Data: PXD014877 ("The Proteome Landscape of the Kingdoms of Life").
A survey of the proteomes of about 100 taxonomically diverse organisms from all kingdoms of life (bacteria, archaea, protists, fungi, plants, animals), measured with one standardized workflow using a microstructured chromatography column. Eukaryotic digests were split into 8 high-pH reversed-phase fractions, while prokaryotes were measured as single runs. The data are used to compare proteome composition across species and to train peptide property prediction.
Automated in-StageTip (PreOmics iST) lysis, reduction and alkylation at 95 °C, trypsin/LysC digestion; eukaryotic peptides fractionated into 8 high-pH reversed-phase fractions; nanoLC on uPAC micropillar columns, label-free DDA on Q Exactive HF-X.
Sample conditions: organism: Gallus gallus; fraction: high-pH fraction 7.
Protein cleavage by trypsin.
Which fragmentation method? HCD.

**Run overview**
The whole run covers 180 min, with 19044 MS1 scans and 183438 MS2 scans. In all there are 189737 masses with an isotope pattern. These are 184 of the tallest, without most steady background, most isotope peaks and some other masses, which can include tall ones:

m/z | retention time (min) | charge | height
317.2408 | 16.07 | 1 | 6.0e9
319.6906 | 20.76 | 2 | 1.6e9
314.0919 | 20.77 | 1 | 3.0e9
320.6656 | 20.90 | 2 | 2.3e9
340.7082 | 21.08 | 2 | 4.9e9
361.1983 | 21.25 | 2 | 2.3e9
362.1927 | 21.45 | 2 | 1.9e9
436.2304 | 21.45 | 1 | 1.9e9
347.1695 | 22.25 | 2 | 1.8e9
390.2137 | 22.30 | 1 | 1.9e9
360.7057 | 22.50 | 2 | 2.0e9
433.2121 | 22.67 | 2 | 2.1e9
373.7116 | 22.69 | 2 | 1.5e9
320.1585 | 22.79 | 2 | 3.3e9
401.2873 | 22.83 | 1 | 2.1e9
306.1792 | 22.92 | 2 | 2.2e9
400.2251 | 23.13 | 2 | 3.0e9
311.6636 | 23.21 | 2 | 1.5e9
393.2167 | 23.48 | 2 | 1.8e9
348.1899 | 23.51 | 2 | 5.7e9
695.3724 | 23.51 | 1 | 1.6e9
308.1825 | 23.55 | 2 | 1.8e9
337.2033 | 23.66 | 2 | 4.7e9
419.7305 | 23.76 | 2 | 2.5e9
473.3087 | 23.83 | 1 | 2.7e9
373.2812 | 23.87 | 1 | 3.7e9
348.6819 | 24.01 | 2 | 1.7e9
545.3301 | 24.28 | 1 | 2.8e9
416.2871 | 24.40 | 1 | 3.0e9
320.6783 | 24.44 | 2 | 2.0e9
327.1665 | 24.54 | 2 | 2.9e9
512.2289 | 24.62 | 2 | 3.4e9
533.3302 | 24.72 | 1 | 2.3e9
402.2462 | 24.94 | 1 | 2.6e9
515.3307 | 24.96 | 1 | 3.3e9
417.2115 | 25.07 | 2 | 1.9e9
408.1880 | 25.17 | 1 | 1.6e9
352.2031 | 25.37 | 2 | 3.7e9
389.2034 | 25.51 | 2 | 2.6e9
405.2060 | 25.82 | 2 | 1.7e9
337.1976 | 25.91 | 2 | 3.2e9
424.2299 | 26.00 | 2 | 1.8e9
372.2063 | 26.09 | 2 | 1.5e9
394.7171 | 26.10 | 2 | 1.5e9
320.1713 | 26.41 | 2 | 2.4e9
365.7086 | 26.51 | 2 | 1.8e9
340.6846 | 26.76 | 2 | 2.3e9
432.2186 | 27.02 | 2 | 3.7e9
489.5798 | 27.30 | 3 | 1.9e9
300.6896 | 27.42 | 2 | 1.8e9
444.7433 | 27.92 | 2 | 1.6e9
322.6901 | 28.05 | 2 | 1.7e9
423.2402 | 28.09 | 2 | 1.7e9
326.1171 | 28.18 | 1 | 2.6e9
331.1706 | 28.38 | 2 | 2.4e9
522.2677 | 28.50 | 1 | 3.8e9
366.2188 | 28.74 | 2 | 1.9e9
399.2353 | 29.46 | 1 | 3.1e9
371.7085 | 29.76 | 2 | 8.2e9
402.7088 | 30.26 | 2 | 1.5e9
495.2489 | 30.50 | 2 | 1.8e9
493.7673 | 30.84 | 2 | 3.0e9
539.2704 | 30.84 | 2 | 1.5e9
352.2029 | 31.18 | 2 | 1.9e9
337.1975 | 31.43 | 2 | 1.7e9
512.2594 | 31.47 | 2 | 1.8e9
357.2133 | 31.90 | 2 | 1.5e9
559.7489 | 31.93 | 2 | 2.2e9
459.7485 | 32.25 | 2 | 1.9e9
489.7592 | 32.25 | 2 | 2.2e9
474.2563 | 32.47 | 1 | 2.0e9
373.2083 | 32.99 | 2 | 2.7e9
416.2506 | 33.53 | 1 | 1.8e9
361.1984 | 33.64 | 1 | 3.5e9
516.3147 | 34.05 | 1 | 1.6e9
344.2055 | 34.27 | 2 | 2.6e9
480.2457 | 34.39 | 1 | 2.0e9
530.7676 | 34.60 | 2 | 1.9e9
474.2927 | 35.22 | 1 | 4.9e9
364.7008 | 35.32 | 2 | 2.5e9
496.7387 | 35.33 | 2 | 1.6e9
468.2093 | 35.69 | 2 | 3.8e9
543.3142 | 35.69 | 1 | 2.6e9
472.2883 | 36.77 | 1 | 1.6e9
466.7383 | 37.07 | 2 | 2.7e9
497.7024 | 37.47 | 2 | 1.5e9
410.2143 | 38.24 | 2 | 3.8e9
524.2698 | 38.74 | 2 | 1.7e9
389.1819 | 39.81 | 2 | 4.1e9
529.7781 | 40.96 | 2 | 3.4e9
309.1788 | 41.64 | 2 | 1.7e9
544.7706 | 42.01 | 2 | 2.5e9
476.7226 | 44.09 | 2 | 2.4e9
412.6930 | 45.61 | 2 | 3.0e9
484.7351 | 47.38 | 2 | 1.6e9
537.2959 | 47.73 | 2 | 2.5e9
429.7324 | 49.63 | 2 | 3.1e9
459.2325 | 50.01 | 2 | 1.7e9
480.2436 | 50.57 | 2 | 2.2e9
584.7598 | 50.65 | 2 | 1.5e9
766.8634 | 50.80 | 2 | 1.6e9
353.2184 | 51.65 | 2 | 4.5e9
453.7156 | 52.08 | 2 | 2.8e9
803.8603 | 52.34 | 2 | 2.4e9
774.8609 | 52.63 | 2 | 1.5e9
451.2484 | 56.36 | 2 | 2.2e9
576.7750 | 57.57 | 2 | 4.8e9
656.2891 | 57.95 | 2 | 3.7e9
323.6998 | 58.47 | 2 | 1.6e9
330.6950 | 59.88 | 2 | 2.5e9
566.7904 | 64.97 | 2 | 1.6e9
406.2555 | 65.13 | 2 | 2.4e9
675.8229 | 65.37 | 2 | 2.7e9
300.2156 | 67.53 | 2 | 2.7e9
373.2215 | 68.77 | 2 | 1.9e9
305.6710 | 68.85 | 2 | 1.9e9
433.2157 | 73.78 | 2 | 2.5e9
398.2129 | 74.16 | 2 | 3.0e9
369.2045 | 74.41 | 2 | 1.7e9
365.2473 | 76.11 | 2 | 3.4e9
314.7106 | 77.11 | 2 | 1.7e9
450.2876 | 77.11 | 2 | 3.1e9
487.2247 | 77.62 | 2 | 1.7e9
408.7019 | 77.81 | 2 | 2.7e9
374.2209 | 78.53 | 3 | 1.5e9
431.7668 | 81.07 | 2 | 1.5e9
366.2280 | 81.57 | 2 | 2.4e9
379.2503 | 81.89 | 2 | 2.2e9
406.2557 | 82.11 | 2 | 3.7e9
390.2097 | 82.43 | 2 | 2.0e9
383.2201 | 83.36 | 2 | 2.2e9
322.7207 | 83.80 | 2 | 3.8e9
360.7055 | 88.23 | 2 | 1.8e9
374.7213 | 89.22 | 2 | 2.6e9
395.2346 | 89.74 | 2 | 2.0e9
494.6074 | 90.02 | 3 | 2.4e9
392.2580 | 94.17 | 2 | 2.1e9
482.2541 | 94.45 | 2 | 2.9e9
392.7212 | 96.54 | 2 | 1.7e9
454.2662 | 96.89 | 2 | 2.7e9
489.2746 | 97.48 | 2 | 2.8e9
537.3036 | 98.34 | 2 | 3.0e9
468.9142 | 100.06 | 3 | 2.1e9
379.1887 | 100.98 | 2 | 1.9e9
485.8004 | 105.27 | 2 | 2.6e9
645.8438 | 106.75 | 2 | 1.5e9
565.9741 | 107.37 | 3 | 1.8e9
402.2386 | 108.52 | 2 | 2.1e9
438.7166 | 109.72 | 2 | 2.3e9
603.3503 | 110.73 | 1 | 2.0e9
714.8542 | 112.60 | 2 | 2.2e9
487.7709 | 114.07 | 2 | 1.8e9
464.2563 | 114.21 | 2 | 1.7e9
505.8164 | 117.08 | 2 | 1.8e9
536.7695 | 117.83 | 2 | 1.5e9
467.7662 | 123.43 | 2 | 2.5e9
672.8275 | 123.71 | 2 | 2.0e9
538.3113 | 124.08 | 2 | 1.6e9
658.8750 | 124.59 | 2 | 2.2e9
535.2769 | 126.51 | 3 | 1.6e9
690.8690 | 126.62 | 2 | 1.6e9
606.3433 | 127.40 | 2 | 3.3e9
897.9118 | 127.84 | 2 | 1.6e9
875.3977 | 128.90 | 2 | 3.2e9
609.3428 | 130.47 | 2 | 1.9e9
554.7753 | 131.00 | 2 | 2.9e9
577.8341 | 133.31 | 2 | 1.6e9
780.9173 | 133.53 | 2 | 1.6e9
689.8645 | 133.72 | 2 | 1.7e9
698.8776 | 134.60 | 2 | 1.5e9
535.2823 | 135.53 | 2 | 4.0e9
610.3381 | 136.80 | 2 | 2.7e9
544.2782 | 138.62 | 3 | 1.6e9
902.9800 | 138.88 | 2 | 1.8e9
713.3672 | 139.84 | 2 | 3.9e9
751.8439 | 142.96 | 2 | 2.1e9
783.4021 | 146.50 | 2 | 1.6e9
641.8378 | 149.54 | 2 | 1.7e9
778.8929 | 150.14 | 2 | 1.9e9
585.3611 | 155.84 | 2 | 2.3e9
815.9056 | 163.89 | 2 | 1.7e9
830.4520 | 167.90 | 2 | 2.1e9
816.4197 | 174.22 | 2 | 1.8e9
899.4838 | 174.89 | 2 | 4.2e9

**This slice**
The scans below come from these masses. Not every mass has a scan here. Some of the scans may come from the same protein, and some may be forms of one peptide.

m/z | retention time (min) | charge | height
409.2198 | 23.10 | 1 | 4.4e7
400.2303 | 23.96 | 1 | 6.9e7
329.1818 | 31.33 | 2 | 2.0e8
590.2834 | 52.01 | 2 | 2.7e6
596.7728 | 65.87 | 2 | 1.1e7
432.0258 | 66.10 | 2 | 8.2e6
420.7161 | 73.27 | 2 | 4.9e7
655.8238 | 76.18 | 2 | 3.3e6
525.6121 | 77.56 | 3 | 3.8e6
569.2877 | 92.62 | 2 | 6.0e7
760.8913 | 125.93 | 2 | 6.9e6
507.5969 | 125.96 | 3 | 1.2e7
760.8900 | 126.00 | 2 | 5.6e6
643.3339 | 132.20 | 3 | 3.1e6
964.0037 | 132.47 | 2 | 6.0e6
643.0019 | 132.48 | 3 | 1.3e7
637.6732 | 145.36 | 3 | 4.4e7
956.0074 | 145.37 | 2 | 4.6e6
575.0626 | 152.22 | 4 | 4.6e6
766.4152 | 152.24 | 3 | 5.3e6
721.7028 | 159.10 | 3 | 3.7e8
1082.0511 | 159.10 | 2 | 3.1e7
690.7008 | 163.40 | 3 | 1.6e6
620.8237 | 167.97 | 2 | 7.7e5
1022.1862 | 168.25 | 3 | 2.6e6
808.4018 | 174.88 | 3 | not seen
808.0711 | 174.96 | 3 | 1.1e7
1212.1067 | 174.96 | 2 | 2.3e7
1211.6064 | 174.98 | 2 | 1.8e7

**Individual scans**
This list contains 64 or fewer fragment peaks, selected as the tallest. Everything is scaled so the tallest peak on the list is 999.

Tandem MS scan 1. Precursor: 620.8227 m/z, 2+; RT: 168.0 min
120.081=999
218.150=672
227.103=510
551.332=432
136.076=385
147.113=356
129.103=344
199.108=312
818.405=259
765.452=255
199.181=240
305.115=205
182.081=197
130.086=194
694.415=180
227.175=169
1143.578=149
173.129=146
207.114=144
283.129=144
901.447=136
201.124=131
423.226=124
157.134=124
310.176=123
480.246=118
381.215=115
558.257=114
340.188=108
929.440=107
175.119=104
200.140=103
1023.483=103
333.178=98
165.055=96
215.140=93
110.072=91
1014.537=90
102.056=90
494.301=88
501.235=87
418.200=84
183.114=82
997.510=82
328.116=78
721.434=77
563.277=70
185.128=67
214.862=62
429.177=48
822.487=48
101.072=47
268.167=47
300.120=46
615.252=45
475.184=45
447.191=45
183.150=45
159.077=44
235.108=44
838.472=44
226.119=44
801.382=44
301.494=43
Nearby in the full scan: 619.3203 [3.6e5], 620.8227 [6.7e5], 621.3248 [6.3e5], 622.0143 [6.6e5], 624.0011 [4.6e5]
Peak annotations: {"y(1) +K": 147.113, "y(2) +A": 218.150, "y(9)": 1014.537, "b(2) +EP": 227.103, "b(3) +I": 340.188, "y(1)-H2O": 129.103, "y(1)-NH3": 130.086, "y(2)-H2O": 200.140, "y(2)-NH3": 201.124, "y(9)-NH3": 997.510, "b(4)-H2O": 423.226, "a(1)": 102.056, "a(2)": 199.108, "imm(Q)": 101.072}
Top candidate: EPITLQDPEAK (prob. 65%); alternatively PELHGQFLGDK (prob. 5%)
The fragments do not clearly separate these candidates.

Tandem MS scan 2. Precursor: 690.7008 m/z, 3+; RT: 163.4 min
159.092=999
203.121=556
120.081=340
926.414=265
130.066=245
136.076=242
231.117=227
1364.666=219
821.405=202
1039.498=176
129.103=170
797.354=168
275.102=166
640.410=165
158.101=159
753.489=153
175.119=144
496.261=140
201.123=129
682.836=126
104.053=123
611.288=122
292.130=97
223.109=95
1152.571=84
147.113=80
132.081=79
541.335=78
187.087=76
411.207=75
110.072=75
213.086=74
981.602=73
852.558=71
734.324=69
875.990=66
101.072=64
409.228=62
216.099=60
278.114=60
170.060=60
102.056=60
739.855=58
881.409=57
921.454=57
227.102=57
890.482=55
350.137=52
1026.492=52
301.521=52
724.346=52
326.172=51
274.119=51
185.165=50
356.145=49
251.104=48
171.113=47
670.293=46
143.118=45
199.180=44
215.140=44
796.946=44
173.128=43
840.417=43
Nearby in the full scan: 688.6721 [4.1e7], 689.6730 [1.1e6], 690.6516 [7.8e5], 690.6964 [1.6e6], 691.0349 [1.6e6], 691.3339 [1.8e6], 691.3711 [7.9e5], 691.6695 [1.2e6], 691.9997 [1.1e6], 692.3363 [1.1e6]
Peak annotations: {"y(2) +WS": 292.130, "b(5)": 541.335, "b(6) +V": 640.410, "b(7) +I": 753.489, "b(8) +V": 852.558, "b(9) +E": 981.602, "b(14)++": 796.946, "y(2)-H2O": 274.119, "internal-PEE": 356.145, "imm(Q)": 101.072, "imm(E)": 102.056, "imm(W)": 159.092}
Top candidate: KGEILVIVEKPEEQWWS (prob. 90%)

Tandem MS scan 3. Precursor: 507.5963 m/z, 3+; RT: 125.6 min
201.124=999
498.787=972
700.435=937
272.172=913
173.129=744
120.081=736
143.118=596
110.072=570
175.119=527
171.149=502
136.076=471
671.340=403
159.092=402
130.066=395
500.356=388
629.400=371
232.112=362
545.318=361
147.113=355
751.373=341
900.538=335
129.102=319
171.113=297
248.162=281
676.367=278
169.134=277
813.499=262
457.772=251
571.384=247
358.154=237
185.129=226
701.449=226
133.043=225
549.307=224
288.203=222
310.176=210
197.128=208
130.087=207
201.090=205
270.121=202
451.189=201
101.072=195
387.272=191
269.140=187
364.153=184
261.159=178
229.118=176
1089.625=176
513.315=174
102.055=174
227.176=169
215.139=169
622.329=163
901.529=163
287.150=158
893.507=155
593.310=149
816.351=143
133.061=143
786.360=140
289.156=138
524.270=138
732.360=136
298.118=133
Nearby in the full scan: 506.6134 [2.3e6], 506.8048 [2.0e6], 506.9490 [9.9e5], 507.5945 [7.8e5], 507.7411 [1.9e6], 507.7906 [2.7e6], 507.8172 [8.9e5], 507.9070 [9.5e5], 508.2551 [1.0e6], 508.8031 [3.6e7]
Peak annotations: {"y(1) +K": 147.113, "y(2) +Y": 310.176, "y(4) +DV": 524.270, "y(5) +F": 671.340, "b(2) +SL": 201.124, "b(6)": 622.329, "b(7) +E": 751.373, "y(1)-H2O": 129.102, "y(1)-NH3": 130.087, "a(2)": 173.129, "imm(E)": 102.055, "imm(H)": 110.072, "imm(F)": 120.081, "imm(Y)": 136.076}
Top candidate: SLHLGNEVFDVYK (prob. 99%)

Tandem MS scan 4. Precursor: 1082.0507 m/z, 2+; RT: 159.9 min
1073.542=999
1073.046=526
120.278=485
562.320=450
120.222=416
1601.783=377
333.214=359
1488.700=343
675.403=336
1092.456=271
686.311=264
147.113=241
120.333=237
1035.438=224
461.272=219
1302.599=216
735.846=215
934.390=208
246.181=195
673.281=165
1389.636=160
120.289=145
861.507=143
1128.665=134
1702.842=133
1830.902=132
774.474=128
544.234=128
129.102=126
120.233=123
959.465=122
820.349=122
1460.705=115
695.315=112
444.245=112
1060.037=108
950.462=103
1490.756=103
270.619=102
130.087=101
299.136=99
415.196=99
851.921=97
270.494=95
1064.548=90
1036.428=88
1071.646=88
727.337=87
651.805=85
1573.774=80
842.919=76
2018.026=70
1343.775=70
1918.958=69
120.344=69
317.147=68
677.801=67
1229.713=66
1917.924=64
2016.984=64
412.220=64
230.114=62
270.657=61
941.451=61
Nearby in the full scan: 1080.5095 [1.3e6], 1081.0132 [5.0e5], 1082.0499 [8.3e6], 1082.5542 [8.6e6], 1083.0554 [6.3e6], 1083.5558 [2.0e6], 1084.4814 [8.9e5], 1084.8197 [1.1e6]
Peak annotations: {"y(1) +K": 147.113, "y(2) +V": 246.181, "y(3) +S": 333.214, "y(4) +Q": 461.272, "y(5) +T": 562.320, "y(6) +L": 675.403, "y(7) +V": 774.474, "y(8) +S": 861.507, "y(10) +PL": 1071.646, "y(11) +G": 1128.665, "y(12) +T": 1229.713, "b(3) +REE": 415.196, "b(4) +E": 544.234, "b(5) +E": 673.281, "b(6) +F": 820.349, "b(7) +N": 934.390, "b(8) +T": 1035.438, "b(9) +G": 1092.456, "b(11) +PL": 1302.599, "b(11)++": 651.805, "b(12) +S": 1389.636, "b(12)++": 695.315, "b(13) +V": 1488.700, "b(14) +L": 1601.783, "b(15) +T": 1702.842, "b(15)++": 851.921, "b(16) +Q": 1830.902, "b(17) +S": 1917.924, "b(17)++": 959.465, "b(18) +V": 2016.984, "y(1)-H2O": 129.102, "y(1)-NH3": 130.087, "y(4)-NH3": 444.245, "b(12)-H2O++": 686.311, "b(13)-H2O++": 735.846, "b(15)-H2O++": 842.919, "b(17)-H2O++": 950.462, "a(13)": 1460.705, "precursor-H2O++": 1073.046, "precursor-NH3++": 1073.542, "internal-TQ": 230.114, "internal-TQS-H2O": 299.136, "internal-TQS": 317.147}
Top candidate: REEEEFNTGPLSVLTQSVK (prob. 99%)

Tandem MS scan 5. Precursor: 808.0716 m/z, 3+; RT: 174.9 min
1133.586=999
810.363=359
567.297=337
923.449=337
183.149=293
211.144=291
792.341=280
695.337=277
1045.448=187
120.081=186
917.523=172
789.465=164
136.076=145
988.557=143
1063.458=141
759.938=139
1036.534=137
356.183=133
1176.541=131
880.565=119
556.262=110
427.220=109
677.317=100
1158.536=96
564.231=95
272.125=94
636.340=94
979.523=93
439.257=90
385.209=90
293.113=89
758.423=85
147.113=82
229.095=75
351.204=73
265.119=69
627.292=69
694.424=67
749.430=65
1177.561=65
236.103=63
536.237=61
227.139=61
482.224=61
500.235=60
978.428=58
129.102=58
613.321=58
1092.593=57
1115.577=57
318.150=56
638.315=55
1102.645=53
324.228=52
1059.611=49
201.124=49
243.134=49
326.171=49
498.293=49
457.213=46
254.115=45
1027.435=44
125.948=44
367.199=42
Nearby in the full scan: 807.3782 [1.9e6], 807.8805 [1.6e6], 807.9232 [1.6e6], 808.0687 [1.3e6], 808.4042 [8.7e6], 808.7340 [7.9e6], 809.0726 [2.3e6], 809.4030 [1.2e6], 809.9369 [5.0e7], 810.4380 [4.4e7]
Peak annotations: {"y(1) +K": 147.113, "y(3) +GF": 351.204, "y(6) +GTE": 638.315, "y(7) +G": 695.337, "y(8) +D": 810.363, "y(9) +I": 923.449, "y(10) +L": 1036.534, "y(11) +P": 1133.586, "y(11)++": 567.297, "y(19)++": 979.523, "b(2) +YE": 293.113, "b(5) +DGV": 564.231, "b(6) +L": 677.317, "b(7) +D": 792.341, "b(10) +PSS": 1063.458, "b(11) +I": 1176.541, "y(1)-H2O": 129.102, "y(11)-H2O": 1115.577, "b(10)-H2O": 1045.448, "b(11)-H2O": 1158.536, "a(2)": 265.119, "a(5)": 536.237, "internal-IP-CO": 183.149, "internal-SI": 201.124, "internal-IP": 211.144, "internal-DGV": 272.125, "internal-IIP": 324.228, "internal-LDP": 326.171, "internal-DGVL": 385.209, "internal-PLID": 439.257, "internal-PSSII": 498.293, "imm(F)": 120.081, "imm(Y)": 136.076}
Top candidate: YEDGVLDPSSIIPLIDGGTEGFK (prob. 99%)

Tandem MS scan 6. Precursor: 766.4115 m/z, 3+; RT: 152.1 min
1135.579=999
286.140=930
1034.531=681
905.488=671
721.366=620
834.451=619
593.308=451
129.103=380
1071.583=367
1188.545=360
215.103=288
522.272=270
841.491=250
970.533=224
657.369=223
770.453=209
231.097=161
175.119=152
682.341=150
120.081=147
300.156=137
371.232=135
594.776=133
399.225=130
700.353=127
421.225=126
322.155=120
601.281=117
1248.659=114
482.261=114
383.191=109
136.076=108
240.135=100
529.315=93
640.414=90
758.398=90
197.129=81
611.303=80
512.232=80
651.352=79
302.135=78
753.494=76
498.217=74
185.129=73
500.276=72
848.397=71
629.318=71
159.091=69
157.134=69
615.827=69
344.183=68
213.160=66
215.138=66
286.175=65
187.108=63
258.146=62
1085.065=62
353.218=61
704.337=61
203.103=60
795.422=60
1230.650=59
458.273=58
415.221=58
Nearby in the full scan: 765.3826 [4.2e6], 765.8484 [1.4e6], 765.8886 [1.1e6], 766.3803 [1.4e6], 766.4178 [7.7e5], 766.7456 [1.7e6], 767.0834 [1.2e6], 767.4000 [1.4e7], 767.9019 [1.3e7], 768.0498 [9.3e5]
Peak annotations: {"y(1) +R": 175.119, "y(9)": 1188.545, "y(9)++": 594.776, "y(18)++": 1085.065, "b(6)": 640.414, "b(7) +I": 753.494, "imm(W)": 159.091}
Top candidate: KGEILVIVEKPEEQWWSAR (prob. 90%)
Further peaks fit a co-eluting peptide: VDALTEALQATVM(+15.99)R, charge 2, m/z 767.40; its peaks: b(2) 215.103, b(3) 286.140, y(2) 322.155, b(4) 399.225, y(3) 421.225, b(5) 500.276, y(4) 522.272, y(5) 593.308, b(6) 629.318, b(7) 700.353, y(6) 721.366, y(7) 834.451, y(8) 905.488, y(9) 1034.531, y(10) 1135.579, y(11) 1248.659

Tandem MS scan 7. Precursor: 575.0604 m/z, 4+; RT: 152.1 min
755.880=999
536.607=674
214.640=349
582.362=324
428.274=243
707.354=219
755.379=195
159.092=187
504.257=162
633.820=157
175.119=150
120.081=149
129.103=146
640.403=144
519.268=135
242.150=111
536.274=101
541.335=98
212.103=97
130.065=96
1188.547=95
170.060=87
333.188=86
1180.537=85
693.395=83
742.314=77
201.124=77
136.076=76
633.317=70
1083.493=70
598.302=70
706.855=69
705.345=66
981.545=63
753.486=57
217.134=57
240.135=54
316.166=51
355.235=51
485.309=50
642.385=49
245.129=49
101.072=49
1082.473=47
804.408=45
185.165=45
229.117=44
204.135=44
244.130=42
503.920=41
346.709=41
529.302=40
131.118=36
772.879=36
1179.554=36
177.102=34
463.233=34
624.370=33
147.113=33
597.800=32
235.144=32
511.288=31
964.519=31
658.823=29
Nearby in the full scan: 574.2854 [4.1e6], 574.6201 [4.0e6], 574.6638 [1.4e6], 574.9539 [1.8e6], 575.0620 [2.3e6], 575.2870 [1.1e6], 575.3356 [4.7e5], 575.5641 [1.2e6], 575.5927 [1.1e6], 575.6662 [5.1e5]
Same neutral mass as scan 6, at another charge and at about the same time. The peaks in common include that scan's b(6), b(7), y(1) and y(9).
Peak annotations: {"y(1) +R": 175.119, "y(3) +SA": 333.188, "y(4) +W": 519.268, "y(5) +W": 705.345, "y(9)": 1188.547, "y(10)++ +K": 658.823, "y(12)++ +VE": 772.879, "b(5)": 541.335, "b(6) +V": 640.403, "b(7) +I": 753.486, "imm(Q)": 101.072, "imm(W)": 159.092}
Top candidate: KGEILVIVEKPEEQWWSAR (prob. 99%)

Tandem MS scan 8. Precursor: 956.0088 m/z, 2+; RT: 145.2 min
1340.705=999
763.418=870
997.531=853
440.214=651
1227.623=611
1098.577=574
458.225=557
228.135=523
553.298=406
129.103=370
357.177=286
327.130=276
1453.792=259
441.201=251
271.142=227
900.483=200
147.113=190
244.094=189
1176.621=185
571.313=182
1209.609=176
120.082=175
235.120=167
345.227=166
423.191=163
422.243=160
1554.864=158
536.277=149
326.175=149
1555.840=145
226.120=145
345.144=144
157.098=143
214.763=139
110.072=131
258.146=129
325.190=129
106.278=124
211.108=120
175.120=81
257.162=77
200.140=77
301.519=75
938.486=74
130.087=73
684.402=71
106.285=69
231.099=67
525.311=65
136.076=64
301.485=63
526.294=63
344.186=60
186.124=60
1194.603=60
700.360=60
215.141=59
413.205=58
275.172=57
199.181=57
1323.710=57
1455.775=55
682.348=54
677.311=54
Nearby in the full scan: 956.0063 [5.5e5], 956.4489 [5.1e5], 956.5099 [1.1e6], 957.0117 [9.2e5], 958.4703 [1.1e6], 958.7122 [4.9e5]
Peak annotations: {"y(1) +K": 147.113, "y(2) +Q": 275.172, "y(3) +F": 422.243, "y(6) +PLM": 763.418, "y(7) +H": 900.483, "y(8) +P": 997.531, "y(9) +T": 1098.577, "y(10) +E": 1227.623, "y(11) +L": 1340.705, "y(12) +I": 1453.792, "b(2) +LN": 228.135, "b(3) +E": 357.177, "b(4) +T": 458.225, "b(5) +I": 571.313, "b(6) +L": 684.402, "y(1)-H2O": 129.103, "y(1)-NH3": 130.087, "y(2)-H2O": 257.162, "y(2)-NH3": 258.146, "y(10)-H2O": 1209.609, "b(2)-NH3": 211.108, "b(4)-H2O": 440.214, "b(4)-NH3": 441.201, "b(5)-H2O": 553.298, "a(2)": 200.140, "internal-TI": 215.141, "internal-ET": 231.099, "internal-PH": 235.120, "internal-NE": 244.094, "internal-NET-H2O": 327.130, "internal-NET": 345.144, "imm(H)": 110.072, "imm(F)": 120.082}
Top candidate: LNETILETPHPLMFQK (prob. 99%)

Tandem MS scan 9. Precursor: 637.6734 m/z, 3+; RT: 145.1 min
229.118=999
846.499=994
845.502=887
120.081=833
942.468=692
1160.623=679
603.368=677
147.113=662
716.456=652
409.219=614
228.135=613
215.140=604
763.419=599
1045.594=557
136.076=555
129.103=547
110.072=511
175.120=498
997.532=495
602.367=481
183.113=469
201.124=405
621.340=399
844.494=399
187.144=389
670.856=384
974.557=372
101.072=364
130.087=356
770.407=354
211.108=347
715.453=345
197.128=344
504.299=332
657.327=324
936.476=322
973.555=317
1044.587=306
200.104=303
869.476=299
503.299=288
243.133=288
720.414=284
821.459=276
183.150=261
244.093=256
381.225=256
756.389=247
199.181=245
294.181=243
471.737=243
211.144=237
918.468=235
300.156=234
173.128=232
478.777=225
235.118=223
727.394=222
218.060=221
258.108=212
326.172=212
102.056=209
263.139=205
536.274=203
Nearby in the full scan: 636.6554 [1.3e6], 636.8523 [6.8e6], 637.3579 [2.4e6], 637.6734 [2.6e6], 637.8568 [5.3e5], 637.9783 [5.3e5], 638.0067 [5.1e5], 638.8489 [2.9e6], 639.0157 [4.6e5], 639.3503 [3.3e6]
The same neutral mass as scan 8, at another charge and at about the same time. Shared peaks include that scan's b(2), y(1), y(6) and y(8).
Peak annotations: {"y(1) +K": 147.113, "y(6)": 763.419, "y(8) +PH": 997.532, "y(11)++ +LET": 670.856, "y(12)++ +I": 727.394, "b(2) +LN": 228.135, "y(1)-H2O": 129.103, "y(1)-NH3": 130.087, "b(2)-NH3": 211.108, "imm(Q)": 101.072, "imm(E)": 102.056, "imm(H)": 110.072, "imm(F)": 120.081}
Top candidate: LNETILETPHPLMFQK (prob. 90%)

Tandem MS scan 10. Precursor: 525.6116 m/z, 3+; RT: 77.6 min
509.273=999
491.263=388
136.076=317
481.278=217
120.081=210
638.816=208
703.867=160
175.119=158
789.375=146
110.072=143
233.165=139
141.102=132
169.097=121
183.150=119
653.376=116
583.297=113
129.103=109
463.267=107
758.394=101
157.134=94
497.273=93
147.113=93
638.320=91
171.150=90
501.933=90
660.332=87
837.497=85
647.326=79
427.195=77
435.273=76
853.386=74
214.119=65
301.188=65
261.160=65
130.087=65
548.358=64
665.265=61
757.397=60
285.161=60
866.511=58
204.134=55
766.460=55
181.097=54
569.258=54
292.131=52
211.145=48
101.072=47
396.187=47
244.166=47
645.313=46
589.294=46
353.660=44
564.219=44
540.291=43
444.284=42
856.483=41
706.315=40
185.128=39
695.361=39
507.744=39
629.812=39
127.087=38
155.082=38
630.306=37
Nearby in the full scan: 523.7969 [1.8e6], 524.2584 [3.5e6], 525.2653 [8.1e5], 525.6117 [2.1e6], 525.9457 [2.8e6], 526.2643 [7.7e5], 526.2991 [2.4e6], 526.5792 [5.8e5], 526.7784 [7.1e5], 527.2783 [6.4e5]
Peak annotations: {"y(1) +R": 175.119, "y(3) +FI": 435.273, "y(4) +L": 548.358, "y(6) +NH(+57.02)": 856.483, "y(7)++ +H": 497.273, "y(9)++ +GD": 583.297, "y(10)++ +Q": 647.326, "y(11)++ +L": 703.867, "y(12)+++ +P": 501.933, "b(2) +AP": 169.097, "y(10)-H2O++": 638.320, "y(10)-NH3++": 638.816, "y(11)-NH3++": 695.361, "a(2)": 141.102, "imm(Q)": 101.072, "imm(H)": 110.072, "imm(F)": 120.081}
Top candidate: APLQGDHNH(+57.02)LFIR (prob. 70%)

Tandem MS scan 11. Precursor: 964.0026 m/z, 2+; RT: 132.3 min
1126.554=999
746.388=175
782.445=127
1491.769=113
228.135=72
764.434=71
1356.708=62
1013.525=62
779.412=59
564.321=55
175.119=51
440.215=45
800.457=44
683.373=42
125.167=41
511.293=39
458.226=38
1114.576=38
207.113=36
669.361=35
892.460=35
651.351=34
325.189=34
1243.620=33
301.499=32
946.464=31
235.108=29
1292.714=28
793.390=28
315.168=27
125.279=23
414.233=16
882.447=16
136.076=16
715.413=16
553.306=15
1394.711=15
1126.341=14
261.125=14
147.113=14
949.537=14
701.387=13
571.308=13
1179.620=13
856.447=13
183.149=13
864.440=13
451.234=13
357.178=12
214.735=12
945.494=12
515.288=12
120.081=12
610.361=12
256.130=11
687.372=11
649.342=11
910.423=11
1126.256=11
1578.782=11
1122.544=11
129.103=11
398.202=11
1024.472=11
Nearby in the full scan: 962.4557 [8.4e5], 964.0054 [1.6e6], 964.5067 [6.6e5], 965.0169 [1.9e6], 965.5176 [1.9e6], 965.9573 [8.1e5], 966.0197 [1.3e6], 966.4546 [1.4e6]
Relative to scan 8, this peptide measures about 15.99 Da heavier. Shared peaks include that scan's b(2), b(3), b(4), b(5) and y(1). Shifted by that mass: that scan's y(6) to 779.412, y(8) to 1013.525, y(9) to 1114.576, y(10) to 1243.620, y(11) to 1356.708.
Peak annotations: {"y(1) +K": 147.113, "y(6)": 779.412, "y(8) +PH": 1013.525, "y(9) +T": 1114.576, "y(10) +E": 1243.620, "y(11) +L": 1356.708, "b(2) +LN": 228.135, "b(3) +E": 357.178, "b(4) +T": 458.226, "b(5) +I": 571.308, "y(1)-H2O": 129.103, "y(6)-CH4SO": 715.413, "y(10)-CH4SO": 1179.620, "b(4)-H2O": 440.215, "b(5)-H2O": 553.306, "b(15)-NH3++": 882.447, "imm(F)": 120.081}
Top candidate: LNETILETPHPLM(+15.99)FQK (prob. 99%)

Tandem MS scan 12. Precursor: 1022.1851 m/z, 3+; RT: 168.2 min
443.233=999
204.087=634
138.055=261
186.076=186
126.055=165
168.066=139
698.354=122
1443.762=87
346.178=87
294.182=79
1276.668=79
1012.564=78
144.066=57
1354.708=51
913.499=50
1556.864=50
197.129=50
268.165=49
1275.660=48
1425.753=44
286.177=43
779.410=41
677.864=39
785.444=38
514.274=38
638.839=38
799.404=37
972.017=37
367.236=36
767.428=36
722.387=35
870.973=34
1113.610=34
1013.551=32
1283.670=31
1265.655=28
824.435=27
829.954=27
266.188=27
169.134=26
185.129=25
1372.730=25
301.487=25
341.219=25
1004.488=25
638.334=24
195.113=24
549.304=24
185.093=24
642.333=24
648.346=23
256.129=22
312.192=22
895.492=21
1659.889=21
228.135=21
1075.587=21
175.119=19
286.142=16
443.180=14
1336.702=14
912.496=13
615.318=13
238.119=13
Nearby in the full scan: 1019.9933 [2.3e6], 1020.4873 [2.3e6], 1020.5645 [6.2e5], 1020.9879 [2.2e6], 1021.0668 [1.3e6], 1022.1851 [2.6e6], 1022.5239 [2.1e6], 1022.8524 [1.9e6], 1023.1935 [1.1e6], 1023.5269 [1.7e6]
Peak annotations: none made
Top candidate: not identified

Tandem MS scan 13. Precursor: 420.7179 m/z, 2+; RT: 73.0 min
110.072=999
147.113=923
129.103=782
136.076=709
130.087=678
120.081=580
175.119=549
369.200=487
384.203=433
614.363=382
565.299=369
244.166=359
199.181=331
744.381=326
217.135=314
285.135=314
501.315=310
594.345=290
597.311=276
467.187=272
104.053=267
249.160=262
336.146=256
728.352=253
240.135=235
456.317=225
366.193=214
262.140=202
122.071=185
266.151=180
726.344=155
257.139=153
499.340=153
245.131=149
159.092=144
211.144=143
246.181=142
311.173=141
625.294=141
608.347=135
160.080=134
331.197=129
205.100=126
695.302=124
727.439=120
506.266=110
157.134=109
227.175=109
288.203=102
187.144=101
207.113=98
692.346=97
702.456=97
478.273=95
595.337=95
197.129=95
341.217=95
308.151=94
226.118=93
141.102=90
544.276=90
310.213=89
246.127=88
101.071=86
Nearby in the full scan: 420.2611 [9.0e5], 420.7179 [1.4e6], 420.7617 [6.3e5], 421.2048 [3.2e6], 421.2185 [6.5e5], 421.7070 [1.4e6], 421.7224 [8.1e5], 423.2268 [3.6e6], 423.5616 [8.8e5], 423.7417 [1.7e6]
Peak annotations: {"y(1) +K": 147.113, "y(2) +V": 246.181, "y(6)": 608.347, "b(4)": 467.187, "y(1)-H2O": 129.103, "y(1)-NH3": 130.087, "a(2)": 205.100, "imm(M)": 104.053, "imm(F)": 120.081}
Top candidate: TMFSGAVK (prob. 25%); alternatively MTFLSNK (prob. 10%)
The fragments do not clearly separate these candidates.

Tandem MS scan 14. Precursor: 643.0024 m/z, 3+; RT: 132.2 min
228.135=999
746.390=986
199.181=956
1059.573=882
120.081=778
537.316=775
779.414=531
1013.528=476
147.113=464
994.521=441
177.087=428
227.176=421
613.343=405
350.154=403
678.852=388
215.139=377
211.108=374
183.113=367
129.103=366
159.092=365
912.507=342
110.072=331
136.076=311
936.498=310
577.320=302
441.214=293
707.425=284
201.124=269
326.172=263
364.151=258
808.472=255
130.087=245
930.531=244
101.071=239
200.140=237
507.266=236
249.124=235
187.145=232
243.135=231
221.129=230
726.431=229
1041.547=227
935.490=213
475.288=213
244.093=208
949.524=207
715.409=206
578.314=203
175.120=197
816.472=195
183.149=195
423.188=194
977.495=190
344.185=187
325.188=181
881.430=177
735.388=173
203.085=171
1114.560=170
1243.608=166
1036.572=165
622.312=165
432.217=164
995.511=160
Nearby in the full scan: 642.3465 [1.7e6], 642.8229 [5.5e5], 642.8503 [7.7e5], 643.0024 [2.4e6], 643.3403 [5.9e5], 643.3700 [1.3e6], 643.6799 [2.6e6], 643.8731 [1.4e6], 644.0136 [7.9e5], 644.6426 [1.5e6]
Same neutral mass as scan 11, in a different charge state and at about the same time. The peaks in common include scan 11's b(2), y(1), y(6), y(8), y(9) and y(10).
Peak annotations: {"y(1) +K": 147.113, "y(6)": 779.414, "y(8) +PH": 1013.528, "y(8)++": 507.266, "y(9) +T": 1114.560, "y(10) +E": 1243.608, "y(10)++": 622.312, "y(11)++ +L": 678.852, "y(12)++ +I": 735.388, "b(2) +LN": 228.135, "y(1)-H2O": 129.103, "y(1)-NH3": 130.087, "y(8)-CH4SO": 949.524, "b(2)-NH3": 211.108, "b(9)-NH3": 994.521, "a(2)": 200.140, "internal-ETI-H2O": 326.172, "internal-ETI": 344.185, "imm(Q)": 101.071, "imm(H)": 110.072, "imm(F)": 120.081}
Top candidate: LNETILETPHPLM(+15.99)FQK (prob. 99%)
Further peaks fit a co-eluting peptide: INPLPPQQEWINQPVR, charge 3, m/z 643.68; its peaks: y(1) 175.120, b(3) 325.188, y(5) 613.343, y(6) 726.431, y(7) 912.507, y(8) 1041.547

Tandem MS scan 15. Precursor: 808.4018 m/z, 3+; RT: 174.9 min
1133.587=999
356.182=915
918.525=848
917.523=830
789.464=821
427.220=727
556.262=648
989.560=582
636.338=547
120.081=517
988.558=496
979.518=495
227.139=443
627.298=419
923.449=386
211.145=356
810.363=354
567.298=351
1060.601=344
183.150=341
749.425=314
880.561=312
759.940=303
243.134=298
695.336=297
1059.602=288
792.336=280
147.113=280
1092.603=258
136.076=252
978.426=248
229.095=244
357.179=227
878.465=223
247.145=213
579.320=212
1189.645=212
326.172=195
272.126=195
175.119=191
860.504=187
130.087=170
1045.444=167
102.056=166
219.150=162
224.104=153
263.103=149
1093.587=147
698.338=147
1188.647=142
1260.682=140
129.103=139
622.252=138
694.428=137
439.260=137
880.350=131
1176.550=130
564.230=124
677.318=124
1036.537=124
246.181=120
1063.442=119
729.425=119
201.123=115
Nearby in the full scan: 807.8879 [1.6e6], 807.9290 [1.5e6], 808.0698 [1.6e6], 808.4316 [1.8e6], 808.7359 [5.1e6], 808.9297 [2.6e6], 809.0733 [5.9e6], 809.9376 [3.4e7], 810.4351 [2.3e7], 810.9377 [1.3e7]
Peak annotations: {"y(1) +K": 147.113, "y(7)": 695.336, "y(8) +D": 810.363, "y(9) +I": 923.449, "y(10) +L": 1036.537, "y(11) +P": 1133.587, "y(11)++": 567.298, "y(19)++": 979.518, "b(5)": 564.230, "b(6) +L": 677.318, "b(7) +D": 792.336, "b(10) +PSS": 1063.442, "b(11) +I": 1176.550, "y(1)-H2O": 129.103, "y(1)-NH3": 130.087, "b(10)-H2O": 1045.444, "internal-DGV": 272.126, "internal-LDP": 326.172, "imm(E)": 102.056, "imm(F)": 120.081, "imm(Y)": 136.076}
Top candidate: YEDGVLDPSSIIPLIDGGTEGFK isolated at M+1 (prob. 90%)

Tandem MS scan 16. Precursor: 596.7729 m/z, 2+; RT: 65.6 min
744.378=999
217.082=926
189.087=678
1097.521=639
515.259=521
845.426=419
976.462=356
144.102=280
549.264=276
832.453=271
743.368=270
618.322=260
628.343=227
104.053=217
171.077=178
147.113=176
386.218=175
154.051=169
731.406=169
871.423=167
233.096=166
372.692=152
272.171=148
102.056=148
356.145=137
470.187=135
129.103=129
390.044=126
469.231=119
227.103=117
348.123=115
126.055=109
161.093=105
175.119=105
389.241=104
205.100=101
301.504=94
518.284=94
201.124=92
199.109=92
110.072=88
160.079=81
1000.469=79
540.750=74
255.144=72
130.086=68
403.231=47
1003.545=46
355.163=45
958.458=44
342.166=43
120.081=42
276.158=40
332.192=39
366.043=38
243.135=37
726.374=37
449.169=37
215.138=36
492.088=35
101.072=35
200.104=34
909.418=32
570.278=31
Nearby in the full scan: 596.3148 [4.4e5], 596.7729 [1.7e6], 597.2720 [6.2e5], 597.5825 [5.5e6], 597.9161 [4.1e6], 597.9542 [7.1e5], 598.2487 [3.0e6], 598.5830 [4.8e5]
Peak annotations: {"y(1) +K": 147.113, "y(2) +Q(+0.98)": 276.158, "y(3) +L": 389.241, "y(4) +E": 518.284, "y(6) +PE": 744.378, "y(6)++": 372.692, "y(7) +T": 845.426, "y(8) +M": 976.462, "b(2) +SE": 217.082, "b(3) +M": 348.123, "b(4) +T": 449.169, "y(1)-H2O": 129.103, "y(1)-NH3": 130.086, "y(6)-H2O": 726.374, "y(8)-H2O": 958.458, "a(2)": 189.087, "internal-TP": 199.109, "internal-MT-CO": 205.100, "internal-EL-CO": 215.138, "internal-PE": 227.103, "internal-MT": 233.096, "internal-EL": 243.135, "internal-PEE": 356.145, "internal-PEEL": 469.231, "imm(E)": 102.056, "imm(M)": 104.053}
Top candidate: SEMTPEELQ(+0.98)K (prob. 99%)

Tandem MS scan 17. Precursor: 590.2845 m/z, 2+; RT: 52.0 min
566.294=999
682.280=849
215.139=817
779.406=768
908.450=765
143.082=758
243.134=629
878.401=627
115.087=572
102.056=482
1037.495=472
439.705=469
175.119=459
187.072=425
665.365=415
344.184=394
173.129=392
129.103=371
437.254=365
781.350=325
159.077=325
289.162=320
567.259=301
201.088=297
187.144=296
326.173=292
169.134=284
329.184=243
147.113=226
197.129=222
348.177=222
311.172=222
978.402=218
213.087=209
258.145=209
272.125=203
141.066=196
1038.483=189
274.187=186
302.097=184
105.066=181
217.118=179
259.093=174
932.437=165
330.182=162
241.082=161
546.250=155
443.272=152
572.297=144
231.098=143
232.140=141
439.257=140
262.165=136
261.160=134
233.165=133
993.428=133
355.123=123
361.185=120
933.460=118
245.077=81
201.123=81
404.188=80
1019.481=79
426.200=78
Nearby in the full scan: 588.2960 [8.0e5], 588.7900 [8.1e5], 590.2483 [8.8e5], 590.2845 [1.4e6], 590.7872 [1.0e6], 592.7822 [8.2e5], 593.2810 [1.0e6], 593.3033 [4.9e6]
Peak annotations: {"y(1) +R": 175.119, "y(2) +V": 274.187, "y(3) +Y": 437.254, "y(4) +E": 566.294, "y(5) +V": 665.365, "y(6) +N": 779.406, "y(7) +E": 908.450, "y(8) +E": 1037.495, "b(2) +AA": 143.082, "b(3) +E": 272.125, "y(8)-H2O": 1019.481, "y(9)-NH3++": 546.250, "a(2)": 115.087, "imm(E)": 102.056}
Top candidate: AAEENVEYVR (prob. 99%)

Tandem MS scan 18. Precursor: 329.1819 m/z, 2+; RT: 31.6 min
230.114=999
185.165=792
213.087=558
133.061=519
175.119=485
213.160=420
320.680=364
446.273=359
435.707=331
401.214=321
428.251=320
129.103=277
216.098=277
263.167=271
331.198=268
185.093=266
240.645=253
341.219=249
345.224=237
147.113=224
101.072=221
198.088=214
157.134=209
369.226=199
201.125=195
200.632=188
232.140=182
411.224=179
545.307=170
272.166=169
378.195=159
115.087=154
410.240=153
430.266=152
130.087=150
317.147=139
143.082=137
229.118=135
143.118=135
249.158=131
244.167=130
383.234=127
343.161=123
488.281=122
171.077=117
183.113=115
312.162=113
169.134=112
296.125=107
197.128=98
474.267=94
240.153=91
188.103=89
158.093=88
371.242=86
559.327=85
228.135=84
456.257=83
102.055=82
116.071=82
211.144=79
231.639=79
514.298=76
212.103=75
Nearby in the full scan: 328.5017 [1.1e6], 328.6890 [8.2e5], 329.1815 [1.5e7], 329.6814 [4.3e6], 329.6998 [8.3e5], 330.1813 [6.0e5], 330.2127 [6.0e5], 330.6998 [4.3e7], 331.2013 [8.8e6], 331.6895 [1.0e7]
Peak annotations: none made
Top candidate: no confident match

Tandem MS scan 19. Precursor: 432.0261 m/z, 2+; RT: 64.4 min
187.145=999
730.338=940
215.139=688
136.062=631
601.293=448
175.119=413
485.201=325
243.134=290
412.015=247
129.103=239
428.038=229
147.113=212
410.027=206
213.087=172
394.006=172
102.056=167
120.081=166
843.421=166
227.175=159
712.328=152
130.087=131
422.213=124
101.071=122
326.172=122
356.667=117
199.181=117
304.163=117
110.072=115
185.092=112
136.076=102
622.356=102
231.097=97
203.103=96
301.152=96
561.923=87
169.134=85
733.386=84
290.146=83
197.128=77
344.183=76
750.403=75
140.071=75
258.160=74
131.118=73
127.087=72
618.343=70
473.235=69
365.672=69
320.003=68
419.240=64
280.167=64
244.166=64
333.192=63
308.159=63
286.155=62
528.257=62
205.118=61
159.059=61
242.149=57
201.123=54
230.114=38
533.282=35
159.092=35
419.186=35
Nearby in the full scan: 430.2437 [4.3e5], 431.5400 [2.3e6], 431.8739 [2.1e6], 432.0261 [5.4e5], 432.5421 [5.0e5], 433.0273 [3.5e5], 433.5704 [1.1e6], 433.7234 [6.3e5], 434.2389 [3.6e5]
Peak annotations: none made
Top candidate: none found

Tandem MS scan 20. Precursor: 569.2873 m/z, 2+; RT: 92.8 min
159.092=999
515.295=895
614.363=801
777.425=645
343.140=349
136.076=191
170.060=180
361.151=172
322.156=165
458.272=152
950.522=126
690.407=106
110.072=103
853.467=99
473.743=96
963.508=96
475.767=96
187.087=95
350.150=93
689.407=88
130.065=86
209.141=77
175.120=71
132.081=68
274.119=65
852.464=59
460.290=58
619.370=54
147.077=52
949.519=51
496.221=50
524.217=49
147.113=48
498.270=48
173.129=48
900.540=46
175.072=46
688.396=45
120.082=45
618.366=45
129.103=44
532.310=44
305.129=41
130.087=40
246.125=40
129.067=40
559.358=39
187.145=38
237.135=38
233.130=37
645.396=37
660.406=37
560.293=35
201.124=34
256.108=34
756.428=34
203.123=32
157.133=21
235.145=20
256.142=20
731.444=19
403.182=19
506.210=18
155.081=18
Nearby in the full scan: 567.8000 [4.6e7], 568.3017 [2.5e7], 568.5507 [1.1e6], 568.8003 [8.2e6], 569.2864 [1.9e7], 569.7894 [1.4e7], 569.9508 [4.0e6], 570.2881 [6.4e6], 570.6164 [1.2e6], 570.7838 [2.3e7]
Peak annotations: {"y(1) +R": 175.120, "y(4) +PVS": 458.272, "y(5) +G": 515.295, "y(6) +V": 614.363, "y(7) +Y": 777.425, "y(8) +W": 963.508, "b(2) +SS": 175.072, "b(3) +W": 361.151, "b(4) +Y": 524.217, "y(5)-NH3": 498.270, "y(8)-NH3++": 473.743, "b(3)-H2O": 343.140, "b(4)-H2O": 506.210, "a(2)": 147.077, "a(4)": 496.221, "internal-GP": 155.081, "internal-SW-CO": 246.125, "internal-SW-H2O": 256.108, "internal-SW": 274.119, "internal-WY-CO": 322.156, "internal-WY": 350.150, "imm(Y)": 136.076, "imm(W)": 159.092}
Top candidate: SSWYVGPVSR (prob. 99%)

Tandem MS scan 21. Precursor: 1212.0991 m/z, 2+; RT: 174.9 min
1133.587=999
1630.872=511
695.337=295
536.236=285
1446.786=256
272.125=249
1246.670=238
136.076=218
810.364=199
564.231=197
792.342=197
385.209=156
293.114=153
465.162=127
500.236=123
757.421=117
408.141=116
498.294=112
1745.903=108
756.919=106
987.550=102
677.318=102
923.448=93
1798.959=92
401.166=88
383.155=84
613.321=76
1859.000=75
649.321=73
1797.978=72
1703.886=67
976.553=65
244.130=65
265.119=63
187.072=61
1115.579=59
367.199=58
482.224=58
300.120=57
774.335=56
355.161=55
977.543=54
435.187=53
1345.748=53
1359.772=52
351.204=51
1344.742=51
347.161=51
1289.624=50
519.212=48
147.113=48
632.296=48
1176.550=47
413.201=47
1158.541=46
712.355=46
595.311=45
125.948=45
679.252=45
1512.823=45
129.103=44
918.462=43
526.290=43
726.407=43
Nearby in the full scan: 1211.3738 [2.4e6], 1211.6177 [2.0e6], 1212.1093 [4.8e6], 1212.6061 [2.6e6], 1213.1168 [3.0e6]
Peak annotations: {"y(1) +K": 147.113, "y(3) +GF": 351.204, "y(7)": 695.337, "y(8) +D": 810.364, "y(9) +I": 923.448, "y(11) +PL": 1133.587, "y(12) +I": 1246.670, "y(14) +SI": 1446.786, "y(16) +PS": 1630.872, "y(17) +D": 1745.903, "b(2) +YE": 293.114, "b(3) +D": 408.141, "b(4) +G": 465.162, "b(5) +V": 564.231, "b(6) +L": 677.318, "b(7) +D": 792.342, "b(11)": 1176.550, "b(12) +I": 1289.624, "y(1)-H2O": 129.103, "y(11)-H2O": 1115.579, "b(7)-H2O": 774.335, "b(11)-H2O": 1158.541, "a(2)": 265.119, "a(5)": 536.236, "a(6)": 649.321, "internal-EG": 187.072, "internal-DGV": 272.125, "internal-DPS": 300.120, "internal-DGVL": 385.209, "internal-EDGV": 401.166, "internal-LDPS": 413.201, "internal-TEGF": 435.187, "internal-PSSII": 498.294, "imm(Y)": 136.076}
Top candidate: YEDGVLDPSSIIPLIDGGTEGFK isolated at M+1 (prob. 90%)

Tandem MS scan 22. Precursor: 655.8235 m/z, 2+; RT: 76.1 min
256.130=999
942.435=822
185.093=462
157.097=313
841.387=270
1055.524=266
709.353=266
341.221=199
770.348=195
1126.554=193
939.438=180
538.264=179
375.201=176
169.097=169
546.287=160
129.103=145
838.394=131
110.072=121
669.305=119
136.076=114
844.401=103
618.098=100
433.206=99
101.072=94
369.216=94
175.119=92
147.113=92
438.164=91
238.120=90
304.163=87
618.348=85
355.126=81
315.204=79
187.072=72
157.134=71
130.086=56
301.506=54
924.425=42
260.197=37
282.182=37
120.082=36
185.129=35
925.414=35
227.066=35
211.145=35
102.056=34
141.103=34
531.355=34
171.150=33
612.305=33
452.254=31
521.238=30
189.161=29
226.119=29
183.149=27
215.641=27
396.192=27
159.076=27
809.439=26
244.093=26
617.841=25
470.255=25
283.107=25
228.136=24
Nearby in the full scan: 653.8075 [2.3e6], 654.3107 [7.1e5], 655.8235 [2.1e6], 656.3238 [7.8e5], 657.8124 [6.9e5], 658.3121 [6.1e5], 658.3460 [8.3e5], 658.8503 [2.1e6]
Peak annotations: {"y(1) +K": 147.113, "y(4) +GGN": 375.201, "y(5) +Y": 538.264, "y(6) +M": 669.305, "y(7) +T": 770.348, "y(8) +A": 841.387, "y(9) +T": 942.435, "y(10) +I": 1055.524, "y(11) +A": 1126.554, "y(12)++ +P": 612.305, "b(2) +SP": 185.093, "b(3) +A": 256.130, "b(4) +I": 369.216, "b(5) +T": 470.255, "y(1)-H2O": 129.103, "y(1)-NH3": 130.086, "y(5)-NH3": 521.238, "y(9)-H2O": 924.425, "y(9)-NH3": 925.414, "b(3)-H2O": 238.120, "b(5)-H2O": 452.254, "a(2)": 157.097, "a(3)": 228.136, "a(4)": 341.221, "internal-PA-CO": 141.103, "internal-AI-CO": 157.134, "internal-PA": 169.097, "internal-AI": 185.129, "internal-PAI": 282.182, "imm(Y)": 136.076}
Top candidate: SPAITATMYGGNK (prob. 99%)

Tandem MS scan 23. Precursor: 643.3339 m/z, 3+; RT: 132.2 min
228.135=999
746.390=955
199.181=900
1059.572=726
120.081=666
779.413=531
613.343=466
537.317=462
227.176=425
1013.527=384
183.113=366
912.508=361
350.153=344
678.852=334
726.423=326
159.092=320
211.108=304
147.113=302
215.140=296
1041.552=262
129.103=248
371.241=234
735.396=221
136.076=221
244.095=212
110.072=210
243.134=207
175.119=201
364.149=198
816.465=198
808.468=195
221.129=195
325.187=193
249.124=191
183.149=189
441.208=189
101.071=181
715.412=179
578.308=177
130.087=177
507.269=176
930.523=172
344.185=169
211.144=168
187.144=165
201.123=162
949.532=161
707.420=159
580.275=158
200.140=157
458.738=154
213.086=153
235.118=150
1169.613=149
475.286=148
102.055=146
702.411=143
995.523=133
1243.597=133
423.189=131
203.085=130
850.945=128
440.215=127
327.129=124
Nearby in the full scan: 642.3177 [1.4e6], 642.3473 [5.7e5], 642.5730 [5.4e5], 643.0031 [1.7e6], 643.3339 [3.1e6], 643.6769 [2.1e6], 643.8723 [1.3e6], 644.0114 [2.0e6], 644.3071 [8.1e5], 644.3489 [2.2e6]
Peak annotations: {"y(1) +K": 147.113, "y(6)": 779.413, "y(7)++ +H": 458.738, "y(8) +P": 1013.527, "y(8)++": 507.269, "y(11)++ +LET": 678.852, "y(12)++ +I": 735.396, "b(2) +LN": 228.135, "y(1)-H2O": 129.103, "y(1)-NH3": 130.087, "y(6)-CH4SO": 715.412, "y(8)-CH4SO": 949.532, "b(2)-NH3": 211.108, "b(4)-H2O": 440.215, "a(2)": 200.140, "imm(Q)": 101.071, "imm(E)": 102.055, "imm(H)": 110.072, "imm(F)": 120.081}
Top candidate: LNETILETPHPLM(+15.99)FQK isolated at M+1 (prob. 90%)

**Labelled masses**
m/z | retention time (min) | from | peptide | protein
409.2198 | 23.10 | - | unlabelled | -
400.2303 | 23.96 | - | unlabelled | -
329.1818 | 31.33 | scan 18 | unlabelled | -
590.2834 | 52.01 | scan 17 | AAEENVEYVR | CRKL
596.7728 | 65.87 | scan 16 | SEMTPEELQ(+0.98)K | SNRPD2
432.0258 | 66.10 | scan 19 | unlabelled | -
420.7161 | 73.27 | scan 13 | TMFSGAVK (only a guess) | -
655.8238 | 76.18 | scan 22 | SPAITATMYGGNK | UBA3
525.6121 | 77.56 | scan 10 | APLQGDHNH(+57.02)LFIR (uncertain) | leo1, if the peptide is right
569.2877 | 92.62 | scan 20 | SSWYVGPVSR | CRKL
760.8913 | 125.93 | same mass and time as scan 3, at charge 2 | SLHLGNEVFDVYK | leo1
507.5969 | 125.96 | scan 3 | SLHLGNEVFDVYK | leo1
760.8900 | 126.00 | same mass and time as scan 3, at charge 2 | SLHLGNEVFDVYK | leo1
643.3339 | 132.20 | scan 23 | LNETILETPHPLM(+15.99)FQK isolated at M+1 | RGS10
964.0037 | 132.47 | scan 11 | LNETILETPHPLM(+15.99)FQK | RGS10
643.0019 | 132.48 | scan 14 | LNETILETPHPLM(+15.99)FQK | RGS10
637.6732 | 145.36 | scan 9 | LNETILETPHPLMFQK | RGS10
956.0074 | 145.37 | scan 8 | LNETILETPHPLMFQK | RGS10
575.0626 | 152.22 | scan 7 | KGEILVIVEKPEEQWWSAR | CRKL
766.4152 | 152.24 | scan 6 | KGEILVIVEKPEEQWWSAR | CRKL
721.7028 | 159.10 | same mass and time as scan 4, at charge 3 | REEEEFNTGPLSVLTQSVK | SNRPD2
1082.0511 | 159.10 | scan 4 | REEEEFNTGPLSVLTQSVK | SNRPD2
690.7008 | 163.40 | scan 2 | KGEILVIVEKPEEQWWS | CRKL
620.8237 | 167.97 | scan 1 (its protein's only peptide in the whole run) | EPITLQDPEAK (uncertain) | CYB5R2, if the peptide is right (rests on one peptide)
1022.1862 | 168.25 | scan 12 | unlabelled | -
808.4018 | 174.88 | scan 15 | YEDGVLDPSSIIPLIDGGTEGFK isolated at M+1 | UBA3
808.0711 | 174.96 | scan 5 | YEDGVLDPSSIIPLIDGGTEGFK | UBA3
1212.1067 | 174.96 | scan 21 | YEDGVLDPSSIIPLIDGGTEGFK isolated at M+1 | UBA3
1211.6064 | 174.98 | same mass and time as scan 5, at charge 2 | YEDGVLDPSSIIPLIDGGTEGFK | UBA3

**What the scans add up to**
- Scans 2, 6, 7, 17 and 20: 4 peptides of Crk-like protein (CRKL, A0A8V1ACY3). These scans cover residues 13-22, 121-130 and 147-165 of its 303 residues.
- Scans 4 and 16: 2 peptides of Small nuclear ribonucleoprotein Sm D2 (SNRPD2, P62316, Homo sapiens). These scans cover residues 9-37 of its 118 residues.
- Scans 5, 15, 21 and 22: 2 peptides of NEDD8-activating enzyme E1 catalytic subunit (UBA3, A0A8V0ZJ11). These scans cover residues 193-215 and 407-419 of its 471 residues.